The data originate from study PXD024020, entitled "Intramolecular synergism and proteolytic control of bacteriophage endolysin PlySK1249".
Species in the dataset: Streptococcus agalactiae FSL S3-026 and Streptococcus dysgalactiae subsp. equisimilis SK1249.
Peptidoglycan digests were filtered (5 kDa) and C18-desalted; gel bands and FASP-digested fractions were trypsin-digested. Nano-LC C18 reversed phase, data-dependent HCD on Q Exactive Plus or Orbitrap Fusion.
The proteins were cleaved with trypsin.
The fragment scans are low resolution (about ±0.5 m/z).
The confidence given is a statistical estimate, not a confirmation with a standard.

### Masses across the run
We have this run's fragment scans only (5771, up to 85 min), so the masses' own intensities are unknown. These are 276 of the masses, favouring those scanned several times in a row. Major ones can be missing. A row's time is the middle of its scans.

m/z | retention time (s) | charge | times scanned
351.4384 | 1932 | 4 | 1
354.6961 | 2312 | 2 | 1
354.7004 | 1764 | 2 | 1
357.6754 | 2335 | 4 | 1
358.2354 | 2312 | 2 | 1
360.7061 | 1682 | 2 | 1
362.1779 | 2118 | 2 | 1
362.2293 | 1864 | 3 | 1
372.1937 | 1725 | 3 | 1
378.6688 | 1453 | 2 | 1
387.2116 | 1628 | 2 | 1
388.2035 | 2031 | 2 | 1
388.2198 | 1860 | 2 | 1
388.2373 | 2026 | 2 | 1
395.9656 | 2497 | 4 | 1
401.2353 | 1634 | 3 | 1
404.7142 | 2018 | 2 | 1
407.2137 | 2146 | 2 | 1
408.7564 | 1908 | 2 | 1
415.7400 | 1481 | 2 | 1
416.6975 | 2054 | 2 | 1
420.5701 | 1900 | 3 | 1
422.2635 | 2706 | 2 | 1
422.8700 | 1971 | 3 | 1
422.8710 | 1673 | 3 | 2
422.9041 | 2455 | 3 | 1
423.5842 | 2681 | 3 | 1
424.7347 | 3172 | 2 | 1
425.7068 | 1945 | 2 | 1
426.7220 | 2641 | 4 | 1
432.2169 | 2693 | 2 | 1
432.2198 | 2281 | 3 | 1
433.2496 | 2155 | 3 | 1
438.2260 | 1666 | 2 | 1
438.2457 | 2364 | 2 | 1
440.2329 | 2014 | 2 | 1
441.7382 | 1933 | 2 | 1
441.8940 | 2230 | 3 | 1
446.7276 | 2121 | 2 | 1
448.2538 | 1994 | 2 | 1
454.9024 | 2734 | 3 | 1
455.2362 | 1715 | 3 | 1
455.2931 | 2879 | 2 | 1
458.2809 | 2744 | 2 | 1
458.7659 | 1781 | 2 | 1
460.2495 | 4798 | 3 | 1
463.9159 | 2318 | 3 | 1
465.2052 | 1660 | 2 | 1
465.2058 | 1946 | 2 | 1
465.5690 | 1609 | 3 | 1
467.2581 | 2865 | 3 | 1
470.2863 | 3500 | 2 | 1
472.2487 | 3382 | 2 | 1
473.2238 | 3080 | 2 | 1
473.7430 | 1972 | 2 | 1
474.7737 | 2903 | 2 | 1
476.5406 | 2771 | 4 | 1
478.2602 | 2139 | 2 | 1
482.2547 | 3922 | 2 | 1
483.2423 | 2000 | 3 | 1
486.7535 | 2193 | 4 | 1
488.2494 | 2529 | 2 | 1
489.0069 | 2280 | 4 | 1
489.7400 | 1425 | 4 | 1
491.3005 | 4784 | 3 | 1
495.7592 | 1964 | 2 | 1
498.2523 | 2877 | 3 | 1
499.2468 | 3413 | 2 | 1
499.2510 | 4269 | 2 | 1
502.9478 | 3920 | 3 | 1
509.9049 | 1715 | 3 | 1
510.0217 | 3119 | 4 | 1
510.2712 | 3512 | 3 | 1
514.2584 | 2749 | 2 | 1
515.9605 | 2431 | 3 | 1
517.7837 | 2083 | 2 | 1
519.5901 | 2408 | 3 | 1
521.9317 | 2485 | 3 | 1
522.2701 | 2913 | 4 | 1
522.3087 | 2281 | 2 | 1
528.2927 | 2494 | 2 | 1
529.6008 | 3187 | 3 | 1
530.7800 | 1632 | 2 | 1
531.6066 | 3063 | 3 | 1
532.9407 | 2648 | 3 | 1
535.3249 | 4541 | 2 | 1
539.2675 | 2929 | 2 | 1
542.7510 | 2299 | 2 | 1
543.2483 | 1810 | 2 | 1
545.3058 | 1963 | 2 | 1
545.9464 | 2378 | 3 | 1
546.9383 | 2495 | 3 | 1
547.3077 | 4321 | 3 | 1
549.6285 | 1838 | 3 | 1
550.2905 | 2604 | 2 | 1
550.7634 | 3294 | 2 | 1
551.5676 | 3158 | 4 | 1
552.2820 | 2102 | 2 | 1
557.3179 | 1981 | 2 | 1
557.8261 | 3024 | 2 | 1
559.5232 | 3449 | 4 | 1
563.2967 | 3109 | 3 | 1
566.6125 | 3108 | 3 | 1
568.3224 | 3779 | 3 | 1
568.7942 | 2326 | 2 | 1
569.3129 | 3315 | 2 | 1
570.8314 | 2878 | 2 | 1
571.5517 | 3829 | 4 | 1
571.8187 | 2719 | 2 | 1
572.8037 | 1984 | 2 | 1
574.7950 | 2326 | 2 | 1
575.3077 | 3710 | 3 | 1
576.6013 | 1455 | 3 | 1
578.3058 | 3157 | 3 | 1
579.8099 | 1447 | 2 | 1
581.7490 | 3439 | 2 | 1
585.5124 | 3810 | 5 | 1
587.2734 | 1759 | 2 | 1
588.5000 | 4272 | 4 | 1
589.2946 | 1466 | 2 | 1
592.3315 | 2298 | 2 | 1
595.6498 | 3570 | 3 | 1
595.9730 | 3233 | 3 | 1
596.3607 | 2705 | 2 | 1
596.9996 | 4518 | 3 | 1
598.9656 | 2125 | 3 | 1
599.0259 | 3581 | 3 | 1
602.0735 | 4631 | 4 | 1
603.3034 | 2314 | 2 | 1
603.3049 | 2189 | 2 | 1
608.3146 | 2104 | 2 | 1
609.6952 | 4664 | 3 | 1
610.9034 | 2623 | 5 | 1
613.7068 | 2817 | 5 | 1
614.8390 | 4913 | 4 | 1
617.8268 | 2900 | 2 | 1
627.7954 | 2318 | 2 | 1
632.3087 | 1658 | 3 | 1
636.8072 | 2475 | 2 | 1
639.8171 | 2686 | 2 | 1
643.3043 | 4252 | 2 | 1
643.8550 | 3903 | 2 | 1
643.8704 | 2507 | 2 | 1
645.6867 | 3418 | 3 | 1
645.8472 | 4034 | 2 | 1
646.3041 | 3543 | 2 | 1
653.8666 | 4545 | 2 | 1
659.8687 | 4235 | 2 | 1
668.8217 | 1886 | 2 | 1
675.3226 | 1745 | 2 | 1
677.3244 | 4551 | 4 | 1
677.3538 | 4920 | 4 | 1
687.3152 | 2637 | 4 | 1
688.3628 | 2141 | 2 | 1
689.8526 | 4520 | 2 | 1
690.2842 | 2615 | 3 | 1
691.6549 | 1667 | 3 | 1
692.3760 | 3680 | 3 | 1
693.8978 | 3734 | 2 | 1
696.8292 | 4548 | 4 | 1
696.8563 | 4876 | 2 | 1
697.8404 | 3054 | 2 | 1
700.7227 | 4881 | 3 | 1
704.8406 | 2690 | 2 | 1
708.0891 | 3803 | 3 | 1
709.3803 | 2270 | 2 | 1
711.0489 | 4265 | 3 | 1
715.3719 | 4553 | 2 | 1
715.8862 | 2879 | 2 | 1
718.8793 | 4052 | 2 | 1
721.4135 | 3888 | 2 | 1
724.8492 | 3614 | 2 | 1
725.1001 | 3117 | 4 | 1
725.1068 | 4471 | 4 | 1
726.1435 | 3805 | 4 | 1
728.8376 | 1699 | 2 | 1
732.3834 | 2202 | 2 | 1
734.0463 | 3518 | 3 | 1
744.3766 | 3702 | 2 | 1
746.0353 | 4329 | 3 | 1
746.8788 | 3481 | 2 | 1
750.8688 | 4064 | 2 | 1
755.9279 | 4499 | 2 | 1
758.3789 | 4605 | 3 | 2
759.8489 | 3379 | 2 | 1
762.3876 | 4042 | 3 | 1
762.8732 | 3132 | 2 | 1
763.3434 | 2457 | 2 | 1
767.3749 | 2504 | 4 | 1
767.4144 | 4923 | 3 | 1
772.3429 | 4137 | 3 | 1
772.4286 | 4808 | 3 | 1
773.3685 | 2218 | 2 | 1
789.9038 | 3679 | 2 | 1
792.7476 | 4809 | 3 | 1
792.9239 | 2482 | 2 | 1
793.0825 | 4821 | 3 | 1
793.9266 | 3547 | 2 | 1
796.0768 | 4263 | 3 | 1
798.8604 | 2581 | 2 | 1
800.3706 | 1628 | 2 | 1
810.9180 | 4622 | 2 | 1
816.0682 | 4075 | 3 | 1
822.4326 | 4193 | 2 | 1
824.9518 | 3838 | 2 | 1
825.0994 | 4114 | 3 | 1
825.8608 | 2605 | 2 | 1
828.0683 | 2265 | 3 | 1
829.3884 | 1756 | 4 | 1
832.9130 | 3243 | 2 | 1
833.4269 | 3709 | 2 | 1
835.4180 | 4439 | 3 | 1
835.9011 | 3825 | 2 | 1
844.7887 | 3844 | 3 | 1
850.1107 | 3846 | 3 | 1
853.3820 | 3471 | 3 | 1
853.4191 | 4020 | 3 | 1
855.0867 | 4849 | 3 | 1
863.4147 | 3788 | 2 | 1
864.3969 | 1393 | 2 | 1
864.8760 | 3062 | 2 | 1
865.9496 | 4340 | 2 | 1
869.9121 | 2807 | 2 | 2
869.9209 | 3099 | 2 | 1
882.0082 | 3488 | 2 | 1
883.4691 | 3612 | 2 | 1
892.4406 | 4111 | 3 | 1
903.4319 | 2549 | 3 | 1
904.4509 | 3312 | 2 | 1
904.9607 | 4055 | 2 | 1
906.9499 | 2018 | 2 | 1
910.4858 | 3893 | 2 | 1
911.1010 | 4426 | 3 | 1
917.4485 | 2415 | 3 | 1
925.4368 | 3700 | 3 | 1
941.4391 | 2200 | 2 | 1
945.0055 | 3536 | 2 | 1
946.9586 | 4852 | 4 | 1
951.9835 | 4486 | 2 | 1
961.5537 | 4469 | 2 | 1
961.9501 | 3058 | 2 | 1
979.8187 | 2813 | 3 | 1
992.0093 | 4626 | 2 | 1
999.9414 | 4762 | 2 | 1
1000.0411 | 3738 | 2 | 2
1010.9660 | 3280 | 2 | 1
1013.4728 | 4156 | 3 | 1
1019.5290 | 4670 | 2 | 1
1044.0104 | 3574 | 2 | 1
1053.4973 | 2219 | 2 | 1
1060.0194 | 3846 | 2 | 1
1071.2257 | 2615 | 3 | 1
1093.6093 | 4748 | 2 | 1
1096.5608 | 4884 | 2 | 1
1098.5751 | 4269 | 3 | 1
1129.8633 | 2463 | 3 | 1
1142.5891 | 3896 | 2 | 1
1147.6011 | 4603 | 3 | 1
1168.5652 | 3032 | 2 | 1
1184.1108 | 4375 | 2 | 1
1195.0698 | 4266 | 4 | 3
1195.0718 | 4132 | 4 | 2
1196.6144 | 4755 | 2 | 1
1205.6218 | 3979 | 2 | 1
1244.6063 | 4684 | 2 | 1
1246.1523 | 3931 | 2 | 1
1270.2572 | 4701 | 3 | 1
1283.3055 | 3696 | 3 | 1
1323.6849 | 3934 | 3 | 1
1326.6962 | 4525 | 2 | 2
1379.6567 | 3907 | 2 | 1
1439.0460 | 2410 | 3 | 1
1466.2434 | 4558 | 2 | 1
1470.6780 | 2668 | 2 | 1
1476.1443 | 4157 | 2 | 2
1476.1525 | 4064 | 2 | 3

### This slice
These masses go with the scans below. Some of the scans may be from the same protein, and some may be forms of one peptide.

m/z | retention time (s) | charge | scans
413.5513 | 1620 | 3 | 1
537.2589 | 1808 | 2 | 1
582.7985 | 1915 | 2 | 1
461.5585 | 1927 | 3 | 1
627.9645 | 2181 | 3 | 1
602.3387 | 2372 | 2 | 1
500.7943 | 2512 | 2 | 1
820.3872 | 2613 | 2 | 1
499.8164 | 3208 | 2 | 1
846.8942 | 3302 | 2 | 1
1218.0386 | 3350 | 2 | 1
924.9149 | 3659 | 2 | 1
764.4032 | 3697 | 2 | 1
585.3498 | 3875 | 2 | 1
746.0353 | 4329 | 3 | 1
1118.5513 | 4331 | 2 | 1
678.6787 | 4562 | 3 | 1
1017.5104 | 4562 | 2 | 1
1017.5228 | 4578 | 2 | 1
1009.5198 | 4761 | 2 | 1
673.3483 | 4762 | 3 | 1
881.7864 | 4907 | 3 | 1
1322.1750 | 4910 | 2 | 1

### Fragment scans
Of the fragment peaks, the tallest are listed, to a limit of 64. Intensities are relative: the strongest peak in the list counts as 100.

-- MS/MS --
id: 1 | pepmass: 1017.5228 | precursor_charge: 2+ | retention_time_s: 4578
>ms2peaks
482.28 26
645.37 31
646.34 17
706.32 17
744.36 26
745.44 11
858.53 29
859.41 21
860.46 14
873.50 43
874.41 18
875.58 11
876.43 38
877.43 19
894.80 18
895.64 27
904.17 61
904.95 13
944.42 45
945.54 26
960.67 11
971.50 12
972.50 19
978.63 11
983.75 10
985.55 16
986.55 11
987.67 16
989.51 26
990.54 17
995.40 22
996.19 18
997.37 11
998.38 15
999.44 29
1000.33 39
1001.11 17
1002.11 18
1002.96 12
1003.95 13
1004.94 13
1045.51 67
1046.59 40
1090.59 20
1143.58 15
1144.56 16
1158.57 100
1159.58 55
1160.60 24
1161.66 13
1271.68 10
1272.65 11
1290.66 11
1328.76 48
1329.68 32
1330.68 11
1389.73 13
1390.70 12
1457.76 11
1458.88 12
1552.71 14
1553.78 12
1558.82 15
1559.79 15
Interpreted peaks:
- y4+, 482.28
- y5+, 645.37
- y5+ isotope, 646.34
- b6+, 706.32
- y6+, 744.36
- y6+ isotope, 745.44
- y7+, 873.50
- y7+ isotope, 874.41
- b8+, 876.43
- b8+ isotope, 877.43
- y16++, 904.17
- y8+, 944.42
- y8+ isotope, 945.54
- y17++, 960.67
- b9-H2O+, 971.50
- b9-NH3+, 972.50
- b9+, 989.51
- b9+ isotope, 990.54
- y9+, 1045.51
- y9+ isotope, 1046.59
- b10+, 1090.59
- b11-H2O+, 1143.58
- b11-NH3+, 1144.56
- y10+, 1158.57
- y10+ isotope, 1159.58
- y11+, 1271.68
- b12-H2O+, 1272.65
- b12+, 1290.66
- y12+, 1328.76
- y12+ isotope, 1329.68
- b13+, 1389.73
- b13+ isotope, 1390.70
- y13+, 1457.76
- y13+ isotope, 1458.88
- b14+, 1552.71
- b14+ isotope, 1553.78
- y14+, 1558.82
- y14+ isotope, 1559.79
Candidates:
- NITM[Oxidation]TEGILTAEVYSFTK	90%

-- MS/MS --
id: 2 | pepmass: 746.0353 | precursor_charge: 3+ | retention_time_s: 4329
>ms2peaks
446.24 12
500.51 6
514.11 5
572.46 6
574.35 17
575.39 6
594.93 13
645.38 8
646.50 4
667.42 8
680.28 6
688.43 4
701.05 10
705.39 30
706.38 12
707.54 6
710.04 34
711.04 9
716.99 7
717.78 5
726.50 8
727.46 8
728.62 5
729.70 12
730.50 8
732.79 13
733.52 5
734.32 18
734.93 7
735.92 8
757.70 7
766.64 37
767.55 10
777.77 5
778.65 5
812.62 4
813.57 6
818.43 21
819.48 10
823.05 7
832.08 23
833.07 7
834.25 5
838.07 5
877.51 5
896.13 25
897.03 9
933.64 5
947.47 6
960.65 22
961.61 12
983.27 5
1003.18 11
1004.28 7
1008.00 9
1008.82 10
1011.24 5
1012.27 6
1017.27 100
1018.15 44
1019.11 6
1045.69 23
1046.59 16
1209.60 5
Interpreted peaks:
- y4+, 446.24
- y5+, 574.35
- y5+ isotope, 575.39
- y6-NH3+, 688.43
- b12-H2O++, 701.05
- y6+, 705.39
- y6+ isotope, 706.38
- b12++, 710.04
- b13++, 766.64
- y7+, 818.43
- y7+ isotope, 819.48
- b14++, 832.08
- y14++, 838.07
- b15++, 896.13
- y8+, 947.47
- b16++, 960.65
- b17-H2O++, 1008.00
- b17++, 1017.27
- b18++, 1045.69
- y10+, 1209.60
Candidates:
- VDSFLTHQVDFELMQEIGK	99%

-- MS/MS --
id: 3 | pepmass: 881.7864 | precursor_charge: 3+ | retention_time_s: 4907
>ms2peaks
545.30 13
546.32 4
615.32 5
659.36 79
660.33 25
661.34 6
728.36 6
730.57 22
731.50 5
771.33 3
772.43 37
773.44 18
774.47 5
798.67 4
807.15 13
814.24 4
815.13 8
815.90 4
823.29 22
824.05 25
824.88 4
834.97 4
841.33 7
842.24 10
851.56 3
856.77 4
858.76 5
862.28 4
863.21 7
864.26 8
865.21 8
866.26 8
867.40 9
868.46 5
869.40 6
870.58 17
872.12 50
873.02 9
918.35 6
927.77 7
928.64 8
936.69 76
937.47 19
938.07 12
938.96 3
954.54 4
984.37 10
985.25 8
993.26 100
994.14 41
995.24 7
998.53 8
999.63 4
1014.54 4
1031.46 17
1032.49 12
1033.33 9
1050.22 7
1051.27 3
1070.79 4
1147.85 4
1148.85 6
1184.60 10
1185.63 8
Interpreted peaks:
- y5+, 545.30
- y5+ isotope, 546.32
- y6+, 659.36
- y6+ isotope, 660.33
- b13++, 730.57
- b7+, 771.33
- y7+, 772.43
- y7+ isotope, 773.44
- y15++, 807.15
- b15++, 823.29
- y8-H2O+, 867.40
- b8+, 918.35
- b17++, 936.69
- b18++, 993.26
- y9+, 998.53
- y9+ isotope, 999.63
- b9+, 1031.46
- b9+ isotope, 1032.49
- y11+, 1184.60
- y11+ isotope, 1185.63
Candidates:
- QADDVQNFISQNVDAILINPVDSK	90%

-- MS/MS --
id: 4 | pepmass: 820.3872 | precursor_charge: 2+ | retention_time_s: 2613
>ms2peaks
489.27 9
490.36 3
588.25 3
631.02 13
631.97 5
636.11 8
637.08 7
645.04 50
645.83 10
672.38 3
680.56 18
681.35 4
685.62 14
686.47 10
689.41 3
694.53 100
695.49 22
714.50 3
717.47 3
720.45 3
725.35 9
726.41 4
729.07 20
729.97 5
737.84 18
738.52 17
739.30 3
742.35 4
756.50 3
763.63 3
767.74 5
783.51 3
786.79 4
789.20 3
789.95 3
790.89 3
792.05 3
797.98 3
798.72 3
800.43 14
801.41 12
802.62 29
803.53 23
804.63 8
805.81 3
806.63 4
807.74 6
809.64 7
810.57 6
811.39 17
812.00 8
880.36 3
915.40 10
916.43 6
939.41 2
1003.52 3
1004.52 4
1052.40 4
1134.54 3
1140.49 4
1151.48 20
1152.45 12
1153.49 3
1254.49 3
Interpreted peaks:
- y4+, 489.27
- y4+ isotope, 490.36
- y5+, 588.25
- b12++, 645.04
- b13++, 694.53
- y6+, 725.35
- y6+ isotope, 726.41
- b14++, 737.84
- b8+, 800.43
- p-H2O++, 811.39
- b9+, 915.40
- b9+ isotope, 916.43
- y8+, 1003.52
- b10+, 1052.40
- b11-NH3+, 1134.54
- y9+, 1140.49
- b11+, 1151.48
- b11+ isotope, 1152.45
- y10+, 1254.49
Candidates:
- GGVTANHYDHVHVSF	99%

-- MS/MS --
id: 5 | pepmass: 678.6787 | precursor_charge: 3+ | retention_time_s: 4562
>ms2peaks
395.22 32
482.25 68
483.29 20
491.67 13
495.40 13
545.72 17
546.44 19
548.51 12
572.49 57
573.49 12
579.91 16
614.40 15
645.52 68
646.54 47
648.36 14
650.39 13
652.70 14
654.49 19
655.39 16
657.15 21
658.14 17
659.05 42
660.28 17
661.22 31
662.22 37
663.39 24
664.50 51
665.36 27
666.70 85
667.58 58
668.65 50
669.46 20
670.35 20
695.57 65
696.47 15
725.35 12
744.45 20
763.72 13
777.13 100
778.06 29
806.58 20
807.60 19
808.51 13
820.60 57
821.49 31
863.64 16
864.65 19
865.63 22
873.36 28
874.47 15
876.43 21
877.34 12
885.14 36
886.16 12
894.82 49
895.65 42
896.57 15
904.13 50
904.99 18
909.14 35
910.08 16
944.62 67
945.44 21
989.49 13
Same neutral mass as scan 1, at another charge and at about the same time. Shared peaks include that scan's b8+, b9+, y4+, y5+, y6+, y7+ and y16++.
Interpreted peaks:
- y3+, 395.22
- y4+, 482.25
- y4+ isotope, 483.29
- b9++, 495.40
- b10++, 545.72
- b11-H2O++, 572.49
- y10++, 579.91
- y5+, 645.52
- b13++, 695.57
- y6+, 744.45
- b14++, 777.13
- b15++, 820.60
- y7+, 873.36
- y7+ isotope, 874.47
- b8+, 876.43
- b8+ isotope, 877.34
- b16-H2O++, 885.14
- y16++, 904.13
- y8+ or b17++, 944.62
- b9+, 989.49
Candidates:
- NITM[Oxidation]TEGILTAEVYSFTK	99%

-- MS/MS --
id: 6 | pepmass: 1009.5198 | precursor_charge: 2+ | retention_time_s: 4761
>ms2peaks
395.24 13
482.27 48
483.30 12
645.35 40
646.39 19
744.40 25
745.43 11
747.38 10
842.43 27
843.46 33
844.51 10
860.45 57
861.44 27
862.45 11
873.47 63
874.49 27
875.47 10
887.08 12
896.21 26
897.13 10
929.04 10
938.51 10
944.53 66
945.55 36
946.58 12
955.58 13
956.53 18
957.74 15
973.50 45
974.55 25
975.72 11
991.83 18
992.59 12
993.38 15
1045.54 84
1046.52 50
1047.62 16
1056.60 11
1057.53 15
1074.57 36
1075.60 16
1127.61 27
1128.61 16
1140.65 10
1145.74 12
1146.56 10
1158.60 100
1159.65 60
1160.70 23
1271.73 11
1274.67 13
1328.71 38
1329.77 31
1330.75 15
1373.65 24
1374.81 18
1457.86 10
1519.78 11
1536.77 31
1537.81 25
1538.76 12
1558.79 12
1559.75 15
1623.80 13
Relative to scan 5, this peptide measures about 15.99 Da lighter. Shared peaks include scan 5's y3+, y4+, y5+, y6+ and y7+. Shifted by that mass, divided by the ion's charge: that scan's b8+ to 860.45, b9+ to 973.50, y16++ to 896.21.
Interpreted peaks:
- y3+, 395.24
- y4+, 482.27
- y4+ isotope, 483.30
- y5+, 645.35
- y5+ isotope, 646.39
- y6+, 744.40
- y6+ isotope, 745.43
- b7+, 747.38
- b8-H2O+, 842.43
- b8-NH3+, 843.46
- b8-NH3+ isotope, 844.51
- b8+, 860.45
- b8+ isotope, 861.44
- y7+, 873.47
- y7+ isotope, 874.49
- y16++, 896.21
- y8+, 944.53
- y8+ isotope, 945.55
- b9-H2O+, 955.58
- b9-NH3+, 956.53
- b9+, 973.50
- b9+ isotope, 974.55
- y9+, 1045.54
- y9+ isotope, 1046.52
- b10-H2O+, 1056.60
- b10-NH3+, 1057.53
- b10+, 1074.57
- b10+ isotope, 1075.60
- b11-H2O+, 1127.61
- y10-H2O+, 1140.65
- b11+, 1145.74
- b11+ isotope, 1146.56
- y10+, 1158.60
- y10+ isotope, 1159.65
- y11+, 1271.73
- b12+, 1274.67
- y12+, 1328.71
- y12+ isotope, 1329.77
- b13+, 1373.65
- b13+ isotope, 1374.81
- y13+, 1457.86
- b14-NH3+, 1519.78
- b14+, 1536.77
- b14+ isotope, 1537.81
- y14+, 1558.79
- b15+, 1623.80
Candidates:
- NITMTEGILTAEVYSFTK	90%

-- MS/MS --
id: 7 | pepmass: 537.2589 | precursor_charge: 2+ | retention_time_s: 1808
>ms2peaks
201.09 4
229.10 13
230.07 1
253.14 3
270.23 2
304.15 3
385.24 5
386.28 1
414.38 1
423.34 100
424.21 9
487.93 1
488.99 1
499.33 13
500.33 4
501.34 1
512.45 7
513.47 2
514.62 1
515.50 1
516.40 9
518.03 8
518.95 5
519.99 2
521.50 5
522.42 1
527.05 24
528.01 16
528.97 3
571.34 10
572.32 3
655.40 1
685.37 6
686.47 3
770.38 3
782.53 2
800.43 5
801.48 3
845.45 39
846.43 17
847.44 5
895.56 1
Interpreted peaks: none
Candidates: no confident match

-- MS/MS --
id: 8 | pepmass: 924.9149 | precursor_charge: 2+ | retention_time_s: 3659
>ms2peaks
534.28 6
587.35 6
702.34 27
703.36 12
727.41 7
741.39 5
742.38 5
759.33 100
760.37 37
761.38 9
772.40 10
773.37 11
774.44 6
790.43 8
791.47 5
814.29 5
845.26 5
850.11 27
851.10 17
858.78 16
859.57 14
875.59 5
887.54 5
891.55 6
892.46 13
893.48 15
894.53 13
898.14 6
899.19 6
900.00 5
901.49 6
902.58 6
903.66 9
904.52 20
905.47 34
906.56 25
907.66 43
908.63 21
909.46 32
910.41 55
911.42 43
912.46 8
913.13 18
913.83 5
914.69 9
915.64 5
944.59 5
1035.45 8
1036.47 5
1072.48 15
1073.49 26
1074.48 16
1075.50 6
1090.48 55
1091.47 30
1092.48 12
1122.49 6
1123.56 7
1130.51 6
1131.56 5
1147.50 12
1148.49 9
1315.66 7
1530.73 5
Interpreted peaks:
- y4+, 534.28
- y5-H2O+, 587.35
- y6+, 702.34
- y6+ isotope, 703.36
- b6+, 727.41
- y7-H2O+, 741.39
- y7+, 759.33
- y7+ isotope, 760.37
- b7+, 814.29
- b8-H2O+, 909.46
- b8-NH3+, 910.41
- y9+, 1035.45
- y9+ isotope, 1036.47
- b9-H2O+, 1072.48
- b9-NH3+, 1073.49
- b9-NH3+ isotope, 1074.48
- b9+, 1090.48
- b9+ isotope, 1091.47
- y10+, 1122.49
- b10-NH3+, 1130.51
- b10+, 1147.50
- b10+ isotope, 1148.49
- b12+, 1315.66
- b14+, 1530.73
Candidates:
- FYSNTNSIYGPANTWN	90%

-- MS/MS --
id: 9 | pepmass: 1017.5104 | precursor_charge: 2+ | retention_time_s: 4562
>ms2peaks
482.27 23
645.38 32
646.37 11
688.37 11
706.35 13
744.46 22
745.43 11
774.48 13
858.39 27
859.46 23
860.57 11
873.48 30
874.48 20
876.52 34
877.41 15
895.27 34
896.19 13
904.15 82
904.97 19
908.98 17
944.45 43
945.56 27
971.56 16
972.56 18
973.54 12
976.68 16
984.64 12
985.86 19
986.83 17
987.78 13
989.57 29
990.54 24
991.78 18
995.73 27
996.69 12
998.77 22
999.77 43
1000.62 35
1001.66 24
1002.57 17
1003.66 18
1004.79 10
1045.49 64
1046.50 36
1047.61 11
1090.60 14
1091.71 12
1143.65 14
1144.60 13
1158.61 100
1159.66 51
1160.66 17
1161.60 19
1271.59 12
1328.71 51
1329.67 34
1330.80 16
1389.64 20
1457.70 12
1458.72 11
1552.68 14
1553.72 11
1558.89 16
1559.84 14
The same neutral mass as scan 5, at another charge and at about the same time. Recurring here: that scan's b8+, b9+, y4+, y5+, y6+, y7+ and y16++.
Interpreted peaks:
- y4+, 482.27
- y5+, 645.38
- y5+ isotope, 646.37
- b6-H2O+, 688.37
- b6+, 706.35
- y6+, 744.46
- b8-H2O+, 858.39
- y7+, 873.48
- y7+ isotope, 874.48
- b8+, 876.52
- b8+ isotope, 877.41
- y16++, 904.15
- y8+, 944.45
- y8+ isotope, 945.56
- b9-H2O+, 971.56
- b9-NH3+, 972.56
- b9-NH3+ isotope, 973.54
- b9+, 989.57
- y9+, 1045.49
- y9+ isotope, 1046.50
- b10+, 1090.60
- b10+ isotope, 1091.71
- b11-H2O+, 1143.65
- y10+, 1158.61
- y10+ isotope, 1159.66
- b11+, 1161.60
- y11+, 1271.59
- y12+, 1328.71
- y12+ isotope, 1329.67
- b13+, 1389.64
- y13+, 1457.70
- y13+ isotope, 1458.72
- b14+, 1552.68
- b14+ isotope, 1553.72
- y14+, 1558.89
- y14+ isotope, 1559.84
Candidates:
- NITM[Oxidation]TEGILTAEVYSFTK	99%

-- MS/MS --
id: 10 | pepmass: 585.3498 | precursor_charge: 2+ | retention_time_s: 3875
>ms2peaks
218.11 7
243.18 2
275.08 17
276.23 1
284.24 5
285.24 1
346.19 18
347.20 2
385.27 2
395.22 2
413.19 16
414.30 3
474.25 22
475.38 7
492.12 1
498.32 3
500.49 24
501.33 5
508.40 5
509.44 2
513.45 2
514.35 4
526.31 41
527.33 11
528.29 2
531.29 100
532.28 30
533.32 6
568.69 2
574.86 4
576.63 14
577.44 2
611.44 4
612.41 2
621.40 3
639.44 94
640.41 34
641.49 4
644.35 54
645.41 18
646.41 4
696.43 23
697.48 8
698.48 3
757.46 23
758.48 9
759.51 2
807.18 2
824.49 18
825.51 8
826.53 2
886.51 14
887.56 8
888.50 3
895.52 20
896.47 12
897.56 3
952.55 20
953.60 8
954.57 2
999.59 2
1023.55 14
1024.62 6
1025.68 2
Interpreted peaks:
- y2+, 218.11
- y3+, 275.08
- b3+, 284.24
- y4+, 346.19
- a4+, 385.27
- b4-H2O+, 395.22
- b4+, 413.19
- b4+ isotope, 414.30
- y5+, 474.25
- y5+ isotope, 475.38
- a5+, 498.32
- y10++, 500.49
- b5-H2O+, 508.40
- b5-H2O+ isotope, 509.44
- y6-NH3+, 514.35
- b5+, 526.31
- b5+ isotope, 527.33
- y6+, 531.29
- y6+ isotope, 532.28
- p-H2O++, 576.63
- a6+, 611.44
- b6-H2O+, 621.40
- b6+, 639.44
- b6+ isotope, 640.41
- y7+, 644.35
- y7+ isotope, 645.41
- b7+, 696.43
- b7+ isotope, 697.48
- y8+, 757.46
- y8+ isotope, 758.48
- b8+, 824.49
- b8+ isotope, 825.51
- y9+, 886.51
- y9+ isotope, 887.56
- b9+, 895.52
- b9+ isotope, 896.47
- b10+, 952.55
- b10+ isotope, 953.60
- y10+, 999.59
- b11+, 1023.55
- b11+ isotope, 1024.62
Candidates:
- GLLEIIGQAGAK	99%

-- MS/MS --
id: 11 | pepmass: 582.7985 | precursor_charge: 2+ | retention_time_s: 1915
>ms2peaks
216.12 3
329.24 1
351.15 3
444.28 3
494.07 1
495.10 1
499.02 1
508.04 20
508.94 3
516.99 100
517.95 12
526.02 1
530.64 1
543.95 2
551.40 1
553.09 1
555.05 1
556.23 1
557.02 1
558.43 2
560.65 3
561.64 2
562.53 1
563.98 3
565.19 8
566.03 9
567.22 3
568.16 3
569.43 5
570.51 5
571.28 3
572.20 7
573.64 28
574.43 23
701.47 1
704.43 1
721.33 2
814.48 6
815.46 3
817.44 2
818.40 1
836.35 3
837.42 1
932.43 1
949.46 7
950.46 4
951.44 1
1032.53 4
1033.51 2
Interpreted peaks: none
Candidates: not identified

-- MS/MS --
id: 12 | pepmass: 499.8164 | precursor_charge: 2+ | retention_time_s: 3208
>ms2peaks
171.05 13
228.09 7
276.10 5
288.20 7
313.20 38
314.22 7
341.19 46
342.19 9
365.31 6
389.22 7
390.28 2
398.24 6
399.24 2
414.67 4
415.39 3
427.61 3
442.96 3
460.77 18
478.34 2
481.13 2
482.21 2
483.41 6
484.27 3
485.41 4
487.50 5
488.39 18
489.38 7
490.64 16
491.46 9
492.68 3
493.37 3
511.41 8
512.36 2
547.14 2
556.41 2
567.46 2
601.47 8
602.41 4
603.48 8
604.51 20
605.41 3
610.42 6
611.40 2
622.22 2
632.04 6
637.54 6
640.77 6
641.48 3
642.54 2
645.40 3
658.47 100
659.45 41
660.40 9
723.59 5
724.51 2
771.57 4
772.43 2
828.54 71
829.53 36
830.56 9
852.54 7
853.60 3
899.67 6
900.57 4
Interpreted peaks:
- b2+, 171.05
- b3+, 228.09
- y2+, 276.10
- a4+, 313.20
- b4+, 341.19
- y3+, 389.22
- y3+ isotope, 390.28
- b5+, 398.24
- b5+ isotope, 399.24
- y4+, 488.39
- y4+ isotope, 489.38
- p-H2O++, 490.64
- b6-H2O+, 493.37
- b6+, 511.41
- b6+ isotope, 512.36
- y5+, 601.47
- y5+ isotope, 602.41
- b7+, 610.42
- b7+ isotope, 611.40
- y6-NH3+, 641.48
- y6+, 658.47
- y6+ isotope, 659.45
- b8+, 723.59
- b8+ isotope, 724.51
- y7+, 771.57
- y7+ isotope, 772.43
- y8+, 828.54
- y8+ isotope, 829.53
- b9+, 852.54
- b9+ isotope, 853.60
- y9+, 899.67
- y9+ isotope, 900.57
Candidates:
- VAGIGIVIEK	99%

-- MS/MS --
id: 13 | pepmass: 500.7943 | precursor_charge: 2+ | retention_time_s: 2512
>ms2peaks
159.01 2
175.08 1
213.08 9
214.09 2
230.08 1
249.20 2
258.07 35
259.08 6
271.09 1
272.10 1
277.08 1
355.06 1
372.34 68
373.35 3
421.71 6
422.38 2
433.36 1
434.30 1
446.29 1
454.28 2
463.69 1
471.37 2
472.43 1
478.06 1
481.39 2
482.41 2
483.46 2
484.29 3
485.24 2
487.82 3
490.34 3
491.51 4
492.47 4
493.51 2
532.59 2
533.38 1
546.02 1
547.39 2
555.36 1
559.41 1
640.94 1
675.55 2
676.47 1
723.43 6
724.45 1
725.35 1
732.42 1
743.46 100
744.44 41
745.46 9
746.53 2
Interpreted peaks:
- b3+, 258.07
- y7++, 372.34
- y8++, 421.71
- b5+, 454.28
- y5+, 547.39
- y7+, 743.46
- y7+ isotope, 744.44
Candidates:
- TGVPVTSLAR	90%

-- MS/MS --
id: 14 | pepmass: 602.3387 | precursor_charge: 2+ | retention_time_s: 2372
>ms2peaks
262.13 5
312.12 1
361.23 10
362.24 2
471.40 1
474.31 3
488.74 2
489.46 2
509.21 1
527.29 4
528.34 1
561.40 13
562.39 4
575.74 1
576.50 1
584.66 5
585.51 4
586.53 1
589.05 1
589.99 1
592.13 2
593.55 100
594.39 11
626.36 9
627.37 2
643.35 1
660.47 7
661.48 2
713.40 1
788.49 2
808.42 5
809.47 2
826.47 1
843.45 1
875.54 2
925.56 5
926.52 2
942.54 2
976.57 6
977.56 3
Interpreted peaks:
- y2+, 262.13
- y3+, 361.23
- y3+ isotope, 362.24
- y4+, 474.31
- y9++, 488.74
- b5-NH3+, 527.29
- b5-NH3+ isotope, 528.34
- y5+, 561.40
- y5+ isotope, 562.39
- p-H2O++, 593.55
- b6-NH3+, 626.36
- b6-NH3+ isotope, 627.37
- y6+, 660.47
- y6+ isotope, 661.48
- b8+, 843.45
- b9-NH3+, 925.56
- b9-NH3+ isotope, 926.52
- b9+, 942.54
- y9+, 976.57
- y9+ isotope, 977.56
Candidates:
- QVTSQVSIVSR	99%

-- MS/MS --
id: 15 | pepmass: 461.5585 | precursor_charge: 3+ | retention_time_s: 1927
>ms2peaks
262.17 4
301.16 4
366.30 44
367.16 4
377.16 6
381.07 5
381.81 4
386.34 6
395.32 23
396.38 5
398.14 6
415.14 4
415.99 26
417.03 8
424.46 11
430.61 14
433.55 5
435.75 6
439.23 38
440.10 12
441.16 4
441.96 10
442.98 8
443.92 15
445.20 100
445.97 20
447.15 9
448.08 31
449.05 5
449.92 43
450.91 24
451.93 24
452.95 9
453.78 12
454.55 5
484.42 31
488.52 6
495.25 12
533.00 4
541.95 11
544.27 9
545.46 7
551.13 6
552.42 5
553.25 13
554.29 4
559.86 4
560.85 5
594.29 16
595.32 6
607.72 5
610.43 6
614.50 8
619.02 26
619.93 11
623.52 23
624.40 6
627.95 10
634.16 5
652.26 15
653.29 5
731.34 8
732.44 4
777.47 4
Interpreted peaks:
- b2+, 301.16
- y6++, 366.30
- b6++, 395.32
- b3-H2O+, 398.14
- b7++, 445.20
- y8++, 484.42
- y4+, 495.25
- y9++, 541.95
- y5+, 594.29
- y5+ isotope, 595.32
- b10++, 619.02
- y10++, 623.52
- b5+, 652.26
- b5+ isotope, 653.29
- y6+, 731.34
- y6+ isotope, 732.44
Candidates:
- HYDHVHVSFNK	99%

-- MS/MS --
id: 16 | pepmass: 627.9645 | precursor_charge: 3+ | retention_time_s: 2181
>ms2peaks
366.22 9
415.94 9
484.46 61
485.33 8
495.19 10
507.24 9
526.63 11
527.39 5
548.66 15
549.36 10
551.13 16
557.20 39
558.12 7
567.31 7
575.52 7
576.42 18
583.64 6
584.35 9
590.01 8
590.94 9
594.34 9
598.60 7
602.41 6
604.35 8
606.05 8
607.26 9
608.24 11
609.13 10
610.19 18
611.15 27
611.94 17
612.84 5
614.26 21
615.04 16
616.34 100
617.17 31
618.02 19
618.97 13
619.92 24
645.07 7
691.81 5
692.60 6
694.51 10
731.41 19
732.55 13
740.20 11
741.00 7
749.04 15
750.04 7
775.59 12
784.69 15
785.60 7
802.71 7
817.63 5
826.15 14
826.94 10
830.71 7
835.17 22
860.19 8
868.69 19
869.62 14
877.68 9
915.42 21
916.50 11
Compared with scan 4, this peptide measures about 242.11 Da heavier. The peaks in common include that scan's b9+, b12++ and b13++. Shifted by that mass: that scan's y4+ to 731.41 (y6+ here).
Interpreted peaks:
- y7++ or y10+++, 415.94
- y8++, 484.46
- y4+, 495.19
- b10++, 526.63
- y14+++, 557.20
- b11++, 576.42
- y5+, 594.34
- b12++, 645.07
- y11++, 691.81
- b13++, 694.51
- y6+, 731.41
- y12++, 749.04
- y13++, 784.69
- y14++, 835.17
- b16++, 868.69
- b9+, 915.42
- b9+ isotope, 916.50
Candidates:
- GGVTANHYDHVHVSFNK	90%

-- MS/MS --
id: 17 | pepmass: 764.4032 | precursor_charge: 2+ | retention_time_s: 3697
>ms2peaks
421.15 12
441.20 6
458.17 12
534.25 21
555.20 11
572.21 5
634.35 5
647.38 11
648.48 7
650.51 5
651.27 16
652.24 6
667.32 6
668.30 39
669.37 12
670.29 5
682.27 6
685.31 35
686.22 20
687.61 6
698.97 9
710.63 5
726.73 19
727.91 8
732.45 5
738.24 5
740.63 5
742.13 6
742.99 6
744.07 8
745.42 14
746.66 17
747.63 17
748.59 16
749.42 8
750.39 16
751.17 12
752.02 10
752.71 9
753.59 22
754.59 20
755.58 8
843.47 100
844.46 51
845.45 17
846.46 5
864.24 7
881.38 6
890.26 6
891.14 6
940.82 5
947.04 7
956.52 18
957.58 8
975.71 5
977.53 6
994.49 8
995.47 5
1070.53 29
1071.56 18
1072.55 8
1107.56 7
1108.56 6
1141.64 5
Interpreted peaks:
- y3+, 421.15
- b5-NH3+, 441.20
- b5+, 458.17
- y4+, 534.25
- b6-NH3+, 555.20
- b6+, 572.21
- y5+, 647.38
- b7-H2O+, 667.32
- b7-NH3+, 668.30
- b7-NH3+ isotope, 669.37
- b7+, 685.31
- b7+ isotope, 686.22
- y7+, 843.47
- y7+ isotope, 844.46
- b9+, 881.38
- y8+, 956.52
- y8+ isotope, 957.58
- b10-NH3+, 977.53
- b10+, 994.49
- b10+ isotope, 995.47
- y9+, 1070.53
- y9+ isotope, 1071.56
- b11+, 1107.56
- b11+ isotope, 1108.56
- y10+, 1141.64
Candidates:
- SANNANIPVILMDR	99%

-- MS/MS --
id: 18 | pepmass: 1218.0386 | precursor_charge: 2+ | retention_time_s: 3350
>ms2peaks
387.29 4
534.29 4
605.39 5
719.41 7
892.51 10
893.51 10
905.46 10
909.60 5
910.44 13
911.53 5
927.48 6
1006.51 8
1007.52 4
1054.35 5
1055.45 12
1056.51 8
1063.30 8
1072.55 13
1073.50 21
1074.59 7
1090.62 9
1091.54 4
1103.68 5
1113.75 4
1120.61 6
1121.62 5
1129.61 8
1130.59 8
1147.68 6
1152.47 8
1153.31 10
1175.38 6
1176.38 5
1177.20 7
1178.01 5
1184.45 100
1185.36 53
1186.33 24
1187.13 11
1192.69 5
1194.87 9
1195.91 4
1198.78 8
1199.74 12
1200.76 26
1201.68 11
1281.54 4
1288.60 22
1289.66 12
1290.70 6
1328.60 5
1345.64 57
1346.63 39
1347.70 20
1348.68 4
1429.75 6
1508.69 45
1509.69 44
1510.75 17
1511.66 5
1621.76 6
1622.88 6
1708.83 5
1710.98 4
Compared with scan 8, the neutral mass is about 586.25 Da heavier. Shared peaks include scan 8's b9+ and b10+. Shifted by that mass: scan 8's y4+ to 1120.61 (y9+ here), y6+ to 1288.60 (y11+ here), y7+ to 1345.64 (y12+ here), y9+ to 1621.76 (y14+ here), y10+ to 1708.83 (y15+ here).
Interpreted peaks:
- y3+, 387.29
- y4+, 534.29
- y5+, 605.39
- y6+, 719.41
- y7+, 905.46
- b8-NH3+, 910.44
- b8-NH3+ isotope, 911.53
- b8+, 927.48
- y8+, 1006.51
- y8+ isotope, 1007.52
- y19++, 1063.30
- b9-H2O+, 1072.55
- b9-NH3+, 1073.50
- b9-NH3+ isotope, 1074.59
- b9+, 1090.62
- b9+ isotope, 1091.54
- y9+, 1120.61
- y9+ isotope, 1121.62
- b10-H2O+, 1129.61
- b10-NH3+, 1130.59
- b10+, 1147.68
- y11+, 1288.60
- y11+ isotope, 1289.66
- y12-NH3+, 1328.60
- y12+, 1345.64
- y12+ isotope, 1346.63
- b13+, 1429.75
- y13+, 1508.69
- y13+ isotope, 1509.69
- y14+, 1621.76
- y14+ isotope, 1622.88
- y15+, 1708.83
Candidates:
- FYSNTNSIYGPANTWNAM[Oxidation]PDR	99%

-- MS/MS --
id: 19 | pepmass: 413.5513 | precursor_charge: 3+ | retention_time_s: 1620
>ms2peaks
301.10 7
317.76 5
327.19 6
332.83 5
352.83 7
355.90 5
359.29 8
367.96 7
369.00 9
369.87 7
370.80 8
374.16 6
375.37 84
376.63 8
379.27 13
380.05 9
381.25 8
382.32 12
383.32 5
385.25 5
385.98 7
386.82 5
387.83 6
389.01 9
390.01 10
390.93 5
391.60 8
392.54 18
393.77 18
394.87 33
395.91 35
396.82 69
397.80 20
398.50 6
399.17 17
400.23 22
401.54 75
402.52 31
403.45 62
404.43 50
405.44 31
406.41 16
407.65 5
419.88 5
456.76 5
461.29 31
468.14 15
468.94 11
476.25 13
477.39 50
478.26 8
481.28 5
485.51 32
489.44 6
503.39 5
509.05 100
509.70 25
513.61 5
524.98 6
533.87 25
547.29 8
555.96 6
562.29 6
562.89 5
Interpreted peaks:
- y10+++, 375.37
- b7++, 382.32
- y4+, 476.25
- y8++, 477.39
- y9++, 533.87
Candidates:
- DGIDKYASNKK	90%

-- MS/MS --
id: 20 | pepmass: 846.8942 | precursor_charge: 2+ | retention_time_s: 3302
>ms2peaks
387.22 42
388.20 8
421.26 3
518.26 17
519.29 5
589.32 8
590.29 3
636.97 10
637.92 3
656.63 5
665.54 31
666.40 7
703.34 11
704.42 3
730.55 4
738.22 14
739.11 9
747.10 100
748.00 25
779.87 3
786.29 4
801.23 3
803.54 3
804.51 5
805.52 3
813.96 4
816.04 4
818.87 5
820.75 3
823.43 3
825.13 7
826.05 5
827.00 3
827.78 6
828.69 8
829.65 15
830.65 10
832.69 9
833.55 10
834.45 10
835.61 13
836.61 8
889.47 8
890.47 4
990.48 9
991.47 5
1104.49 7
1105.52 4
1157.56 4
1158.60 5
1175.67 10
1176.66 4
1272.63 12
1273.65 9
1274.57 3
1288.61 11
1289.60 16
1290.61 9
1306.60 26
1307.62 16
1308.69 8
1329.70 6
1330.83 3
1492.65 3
Interpreted peaks:
- y3+, 387.22
- y3+ isotope, 388.20
- b4+, 421.26
- y4+ or b5+, 518.26
- y11++, 636.97
- y12++, 665.54
- y6+ or b7+, 703.34
- y13++, 747.10
- y14++, 803.54
- b8+, 804.51
- b8+ isotope, 805.52
- y7+, 889.47
- y7+ isotope, 890.47
- y8+ or b9+, 990.48
- y10+ or b11+, 1175.67
- y11+, 1272.63
- y11+ isotope, 1273.65
- b12-H2O+, 1288.61
- b12-NH3+, 1289.60
- b12-NH3+ isotope, 1290.61
- b12+, 1306.60
- b12+ isotope, 1307.62
- y12+, 1329.70
- y12+ isotope, 1330.83
- y13+, 1492.65
Candidates:
- SIYGPANTWNAMPDR	99%

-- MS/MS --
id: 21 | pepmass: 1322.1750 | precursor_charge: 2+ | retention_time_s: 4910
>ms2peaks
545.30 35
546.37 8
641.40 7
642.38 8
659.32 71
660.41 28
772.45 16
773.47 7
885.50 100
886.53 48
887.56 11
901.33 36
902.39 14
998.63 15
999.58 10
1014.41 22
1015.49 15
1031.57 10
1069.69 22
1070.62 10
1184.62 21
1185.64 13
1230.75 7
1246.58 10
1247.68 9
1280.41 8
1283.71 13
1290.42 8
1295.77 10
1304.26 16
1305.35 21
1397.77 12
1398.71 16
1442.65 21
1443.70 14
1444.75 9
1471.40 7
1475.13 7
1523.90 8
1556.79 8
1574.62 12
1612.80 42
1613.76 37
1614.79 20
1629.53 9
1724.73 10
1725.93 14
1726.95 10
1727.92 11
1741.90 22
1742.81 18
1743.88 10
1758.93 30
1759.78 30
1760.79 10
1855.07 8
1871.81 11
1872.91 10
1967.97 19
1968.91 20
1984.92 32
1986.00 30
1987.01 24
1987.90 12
Same neutral mass as scan 3, in a different charge state and at about the same time. The peaks in common include that scan's b9+, y5+, y6+, y7+, y9+ and y11+.
Interpreted peaks:
- y5+, 545.30
- y5+ isotope, 546.37
- y6-H2O+, 641.40
- y6+, 659.32
- y6+ isotope, 660.41
- y7+, 772.45
- y7+ isotope, 773.47
- y8+, 885.50
- y8+ isotope, 886.53
- b8-NH3+, 901.33
- b8-NH3+ isotope, 902.39
- y9+, 998.63
- y9+ isotope, 999.58
- b9-NH3+, 1014.41
- b9-NH3+ isotope, 1015.49
- b9+, 1031.57
- y10+, 1069.69
- y10+ isotope, 1070.62
- y11+, 1184.62
- y11+ isotope, 1185.64
- b11+, 1246.58
- b11+ isotope, 1247.68
- y12+, 1283.71
- y13+, 1397.77
- b13-NH3+, 1442.65
- b13-NH3+ isotope, 1443.70
- b14-H2O+, 1556.79
- b14+, 1574.62
- y15+, 1612.80
- y15+ isotope, 1613.76
- y16+, 1725.93
- y16+ isotope, 1726.95
- b16+, 1758.93
- b16+ isotope, 1759.78
- b17+, 1871.81
- b18-NH3+, 1967.97
- b18-NH3+ isotope, 1968.91
- b18+, 1984.92
- b18+ isotope, 1986.00
- y18+, 1987.01
- y18+ isotope, 1987.90
Candidates:
- QADDVQNFISQNVDAILINPVDSK	99%

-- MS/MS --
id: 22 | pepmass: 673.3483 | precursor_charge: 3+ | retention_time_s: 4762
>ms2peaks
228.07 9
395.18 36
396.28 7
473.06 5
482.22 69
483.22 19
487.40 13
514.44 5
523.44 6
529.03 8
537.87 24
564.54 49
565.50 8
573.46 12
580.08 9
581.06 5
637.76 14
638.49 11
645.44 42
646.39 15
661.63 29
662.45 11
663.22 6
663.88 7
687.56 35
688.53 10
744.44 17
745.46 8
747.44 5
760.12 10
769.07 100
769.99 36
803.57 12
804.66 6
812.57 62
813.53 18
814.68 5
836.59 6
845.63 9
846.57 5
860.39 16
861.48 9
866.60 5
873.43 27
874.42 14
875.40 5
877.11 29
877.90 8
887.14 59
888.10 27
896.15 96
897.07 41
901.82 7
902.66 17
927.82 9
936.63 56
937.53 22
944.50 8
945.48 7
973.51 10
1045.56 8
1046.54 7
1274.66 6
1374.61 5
The same neutral mass as scan 6, in a different charge state and at about the same time. Recurring here: that scan's y3+, y4+, y5+, y6+, y7+, y8+, y9+ and y16++.
Interpreted peaks:
- b2+, 228.07
- y3+, 395.18
- y3+ isotope, 396.28
- y4+, 482.22
- y4+ isotope, 483.22
- b9++, 487.40
- y9-H2O++, 514.44
- y9++, 523.44
- b10-H2O++, 529.03
- b10++, 537.87
- b11-H2O++, 564.54
- b11++, 573.46
- y10++, 580.08
- b12++, 637.76
- y5+, 645.44
- y5+ isotope, 646.39
- b13++, 687.56
- y6+, 744.44
- y6+ isotope, 745.46
- b7+, 747.44
- b14-H2O++, 760.12
- b14++, 769.07
- b15-H2O++, 803.57
- b15++, 812.57
- y15-H2O++, 836.59
- y15++, 845.63
- b8+, 860.39
- b8+ isotope, 861.48
- y7+, 873.43
- y7+ isotope, 874.42
- b16-H2O++, 877.11
- y16-H2O++, 887.14
- y16++, 896.15
- b17++, 936.63
- y8+, 944.50
- b9+, 973.51
- y9+, 1045.56
- y9+ isotope, 1046.54
- b12+, 1274.66
Candidates:
- NITMTEGILTAEVYSFTK	99%

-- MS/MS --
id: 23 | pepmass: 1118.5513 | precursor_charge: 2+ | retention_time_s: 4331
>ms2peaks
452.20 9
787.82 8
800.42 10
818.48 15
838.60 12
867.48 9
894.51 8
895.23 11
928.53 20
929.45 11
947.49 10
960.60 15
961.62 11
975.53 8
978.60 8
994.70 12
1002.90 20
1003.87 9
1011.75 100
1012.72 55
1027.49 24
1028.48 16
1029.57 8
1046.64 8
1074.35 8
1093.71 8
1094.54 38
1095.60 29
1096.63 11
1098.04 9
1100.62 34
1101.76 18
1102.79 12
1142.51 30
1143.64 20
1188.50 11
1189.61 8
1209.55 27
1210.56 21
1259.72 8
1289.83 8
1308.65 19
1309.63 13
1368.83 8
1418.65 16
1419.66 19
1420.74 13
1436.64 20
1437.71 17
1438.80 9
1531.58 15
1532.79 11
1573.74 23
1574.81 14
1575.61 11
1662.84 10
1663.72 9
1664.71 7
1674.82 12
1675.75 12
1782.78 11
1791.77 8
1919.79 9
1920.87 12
The same neutral mass as scan 2, at another charge and at about the same time. Recurring here: scan 2's b16++, y7+, y8+ and y10+.
Interpreted peaks:
- y13++, 787.82
- b7+ or y7-H2O+, 800.42
- y7+, 818.48
- y15++, 894.51
- b8+, 928.53
- y8+, 947.49
- b16++, 960.60
- y17++, 1011.75
- b9+, 1027.49
- b9+ isotope, 1028.48
- y9+, 1094.54
- y9+ isotope, 1095.60
- b10+, 1142.51
- b10+ isotope, 1143.64
- y10+, 1209.55
- y10+ isotope, 1210.56
- y11+, 1308.65
- y11+ isotope, 1309.63
- b12+, 1418.65
- y12-NH3+, 1419.66
- y12-NH3+ isotope, 1420.74
- y12+, 1436.64
- y12+ isotope, 1437.71
- b13+, 1531.58
- y13+, 1573.74
- y13+ isotope, 1574.81
- b14+, 1662.84
- b14+ isotope, 1663.72
- y14+, 1674.82
- y14+ isotope, 1675.75
- b16+, 1919.79
- b16+ isotope, 1920.87
Candidates:
- VDSFLTHQVDFELMQEIGK	99%

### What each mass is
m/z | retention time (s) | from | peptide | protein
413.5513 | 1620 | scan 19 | DGIDKYASNKK | rbsB
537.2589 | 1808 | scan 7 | unknown | -
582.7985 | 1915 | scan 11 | unknown | -
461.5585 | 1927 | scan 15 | HYDHVHVSFNK | LysM domain-containing protein (Q8E7W4)
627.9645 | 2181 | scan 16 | GGVTANHYDHVHVSFNK | LysM domain-containing protein (Q8E7W4)
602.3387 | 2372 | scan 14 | QVTSQVSIVSR | xpt
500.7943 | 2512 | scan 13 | TGVPVTSLAR | xpt
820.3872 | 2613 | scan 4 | GGVTANHYDHVHVSF | LysM domain-containing protein (Q8E7W4)
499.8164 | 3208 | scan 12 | VAGIGIVIEK | xpt
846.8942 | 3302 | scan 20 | SIYGPANTWNAMPDR | LysM domain-containing protein (Q8E7W4)
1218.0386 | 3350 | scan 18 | FYSNTNSIYGPANTWNAM[Oxidation]PDR | LysM domain-containing protein (Q8E7W4)
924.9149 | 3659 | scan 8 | FYSNTNSIYGPANTWN | LysM domain-containing protein (Q8E7W4)
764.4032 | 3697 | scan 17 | SANNANIPVILMDR | rbsB
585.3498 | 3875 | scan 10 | GLLEIIGQAGAK | xpt
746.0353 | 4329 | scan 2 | VDSFLTHQVDFELMQEIGK | xpt
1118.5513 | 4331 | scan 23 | VDSFLTHQVDFELMQEIGK | xpt
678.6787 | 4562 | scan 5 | NITM[Oxidation]TEGILTAEVYSFTK | xpt
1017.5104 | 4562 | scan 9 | NITM[Oxidation]TEGILTAEVYSFTK | xpt
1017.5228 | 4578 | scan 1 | NITM[Oxidation]TEGILTAEVYSFTK | xpt
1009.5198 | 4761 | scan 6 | NITMTEGILTAEVYSFTK | xpt
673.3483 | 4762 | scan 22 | NITMTEGILTAEVYSFTK | xpt
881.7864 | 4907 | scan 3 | QADDVQNFISQNVDAILINPVDSK | rbsB
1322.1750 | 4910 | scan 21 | QADDVQNFISQNVDAILINPVDSK | rbsB

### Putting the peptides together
- Scans 1, 2, 5, 6, 9, 10, 12, 13, 14, 22 and 23: 6 peptides of Xanthine phosphoribosyltransferase (xpt, Q8E5B5). These scans cover residues 22-40, 84-112, 135-156 and 168-177 of its 193 residues.
- Scans 3, 17, 19 and 21: 3 peptides of Ribose ABC transport system, periplasmic ribose-binding protein RbsB (TC 3.A.1.2.1) (rbsB, A0AB38VKF3). These scans cover residues 66-76, 91-114 and 122-135 of its 322 residues.
- Scans 4, 8, 15, 16, 18 and 20: 6 peptides of LysM domain-containing protein (gbs0031, Q8E7W4). These scans cover residues 397-434 of its 434 residues.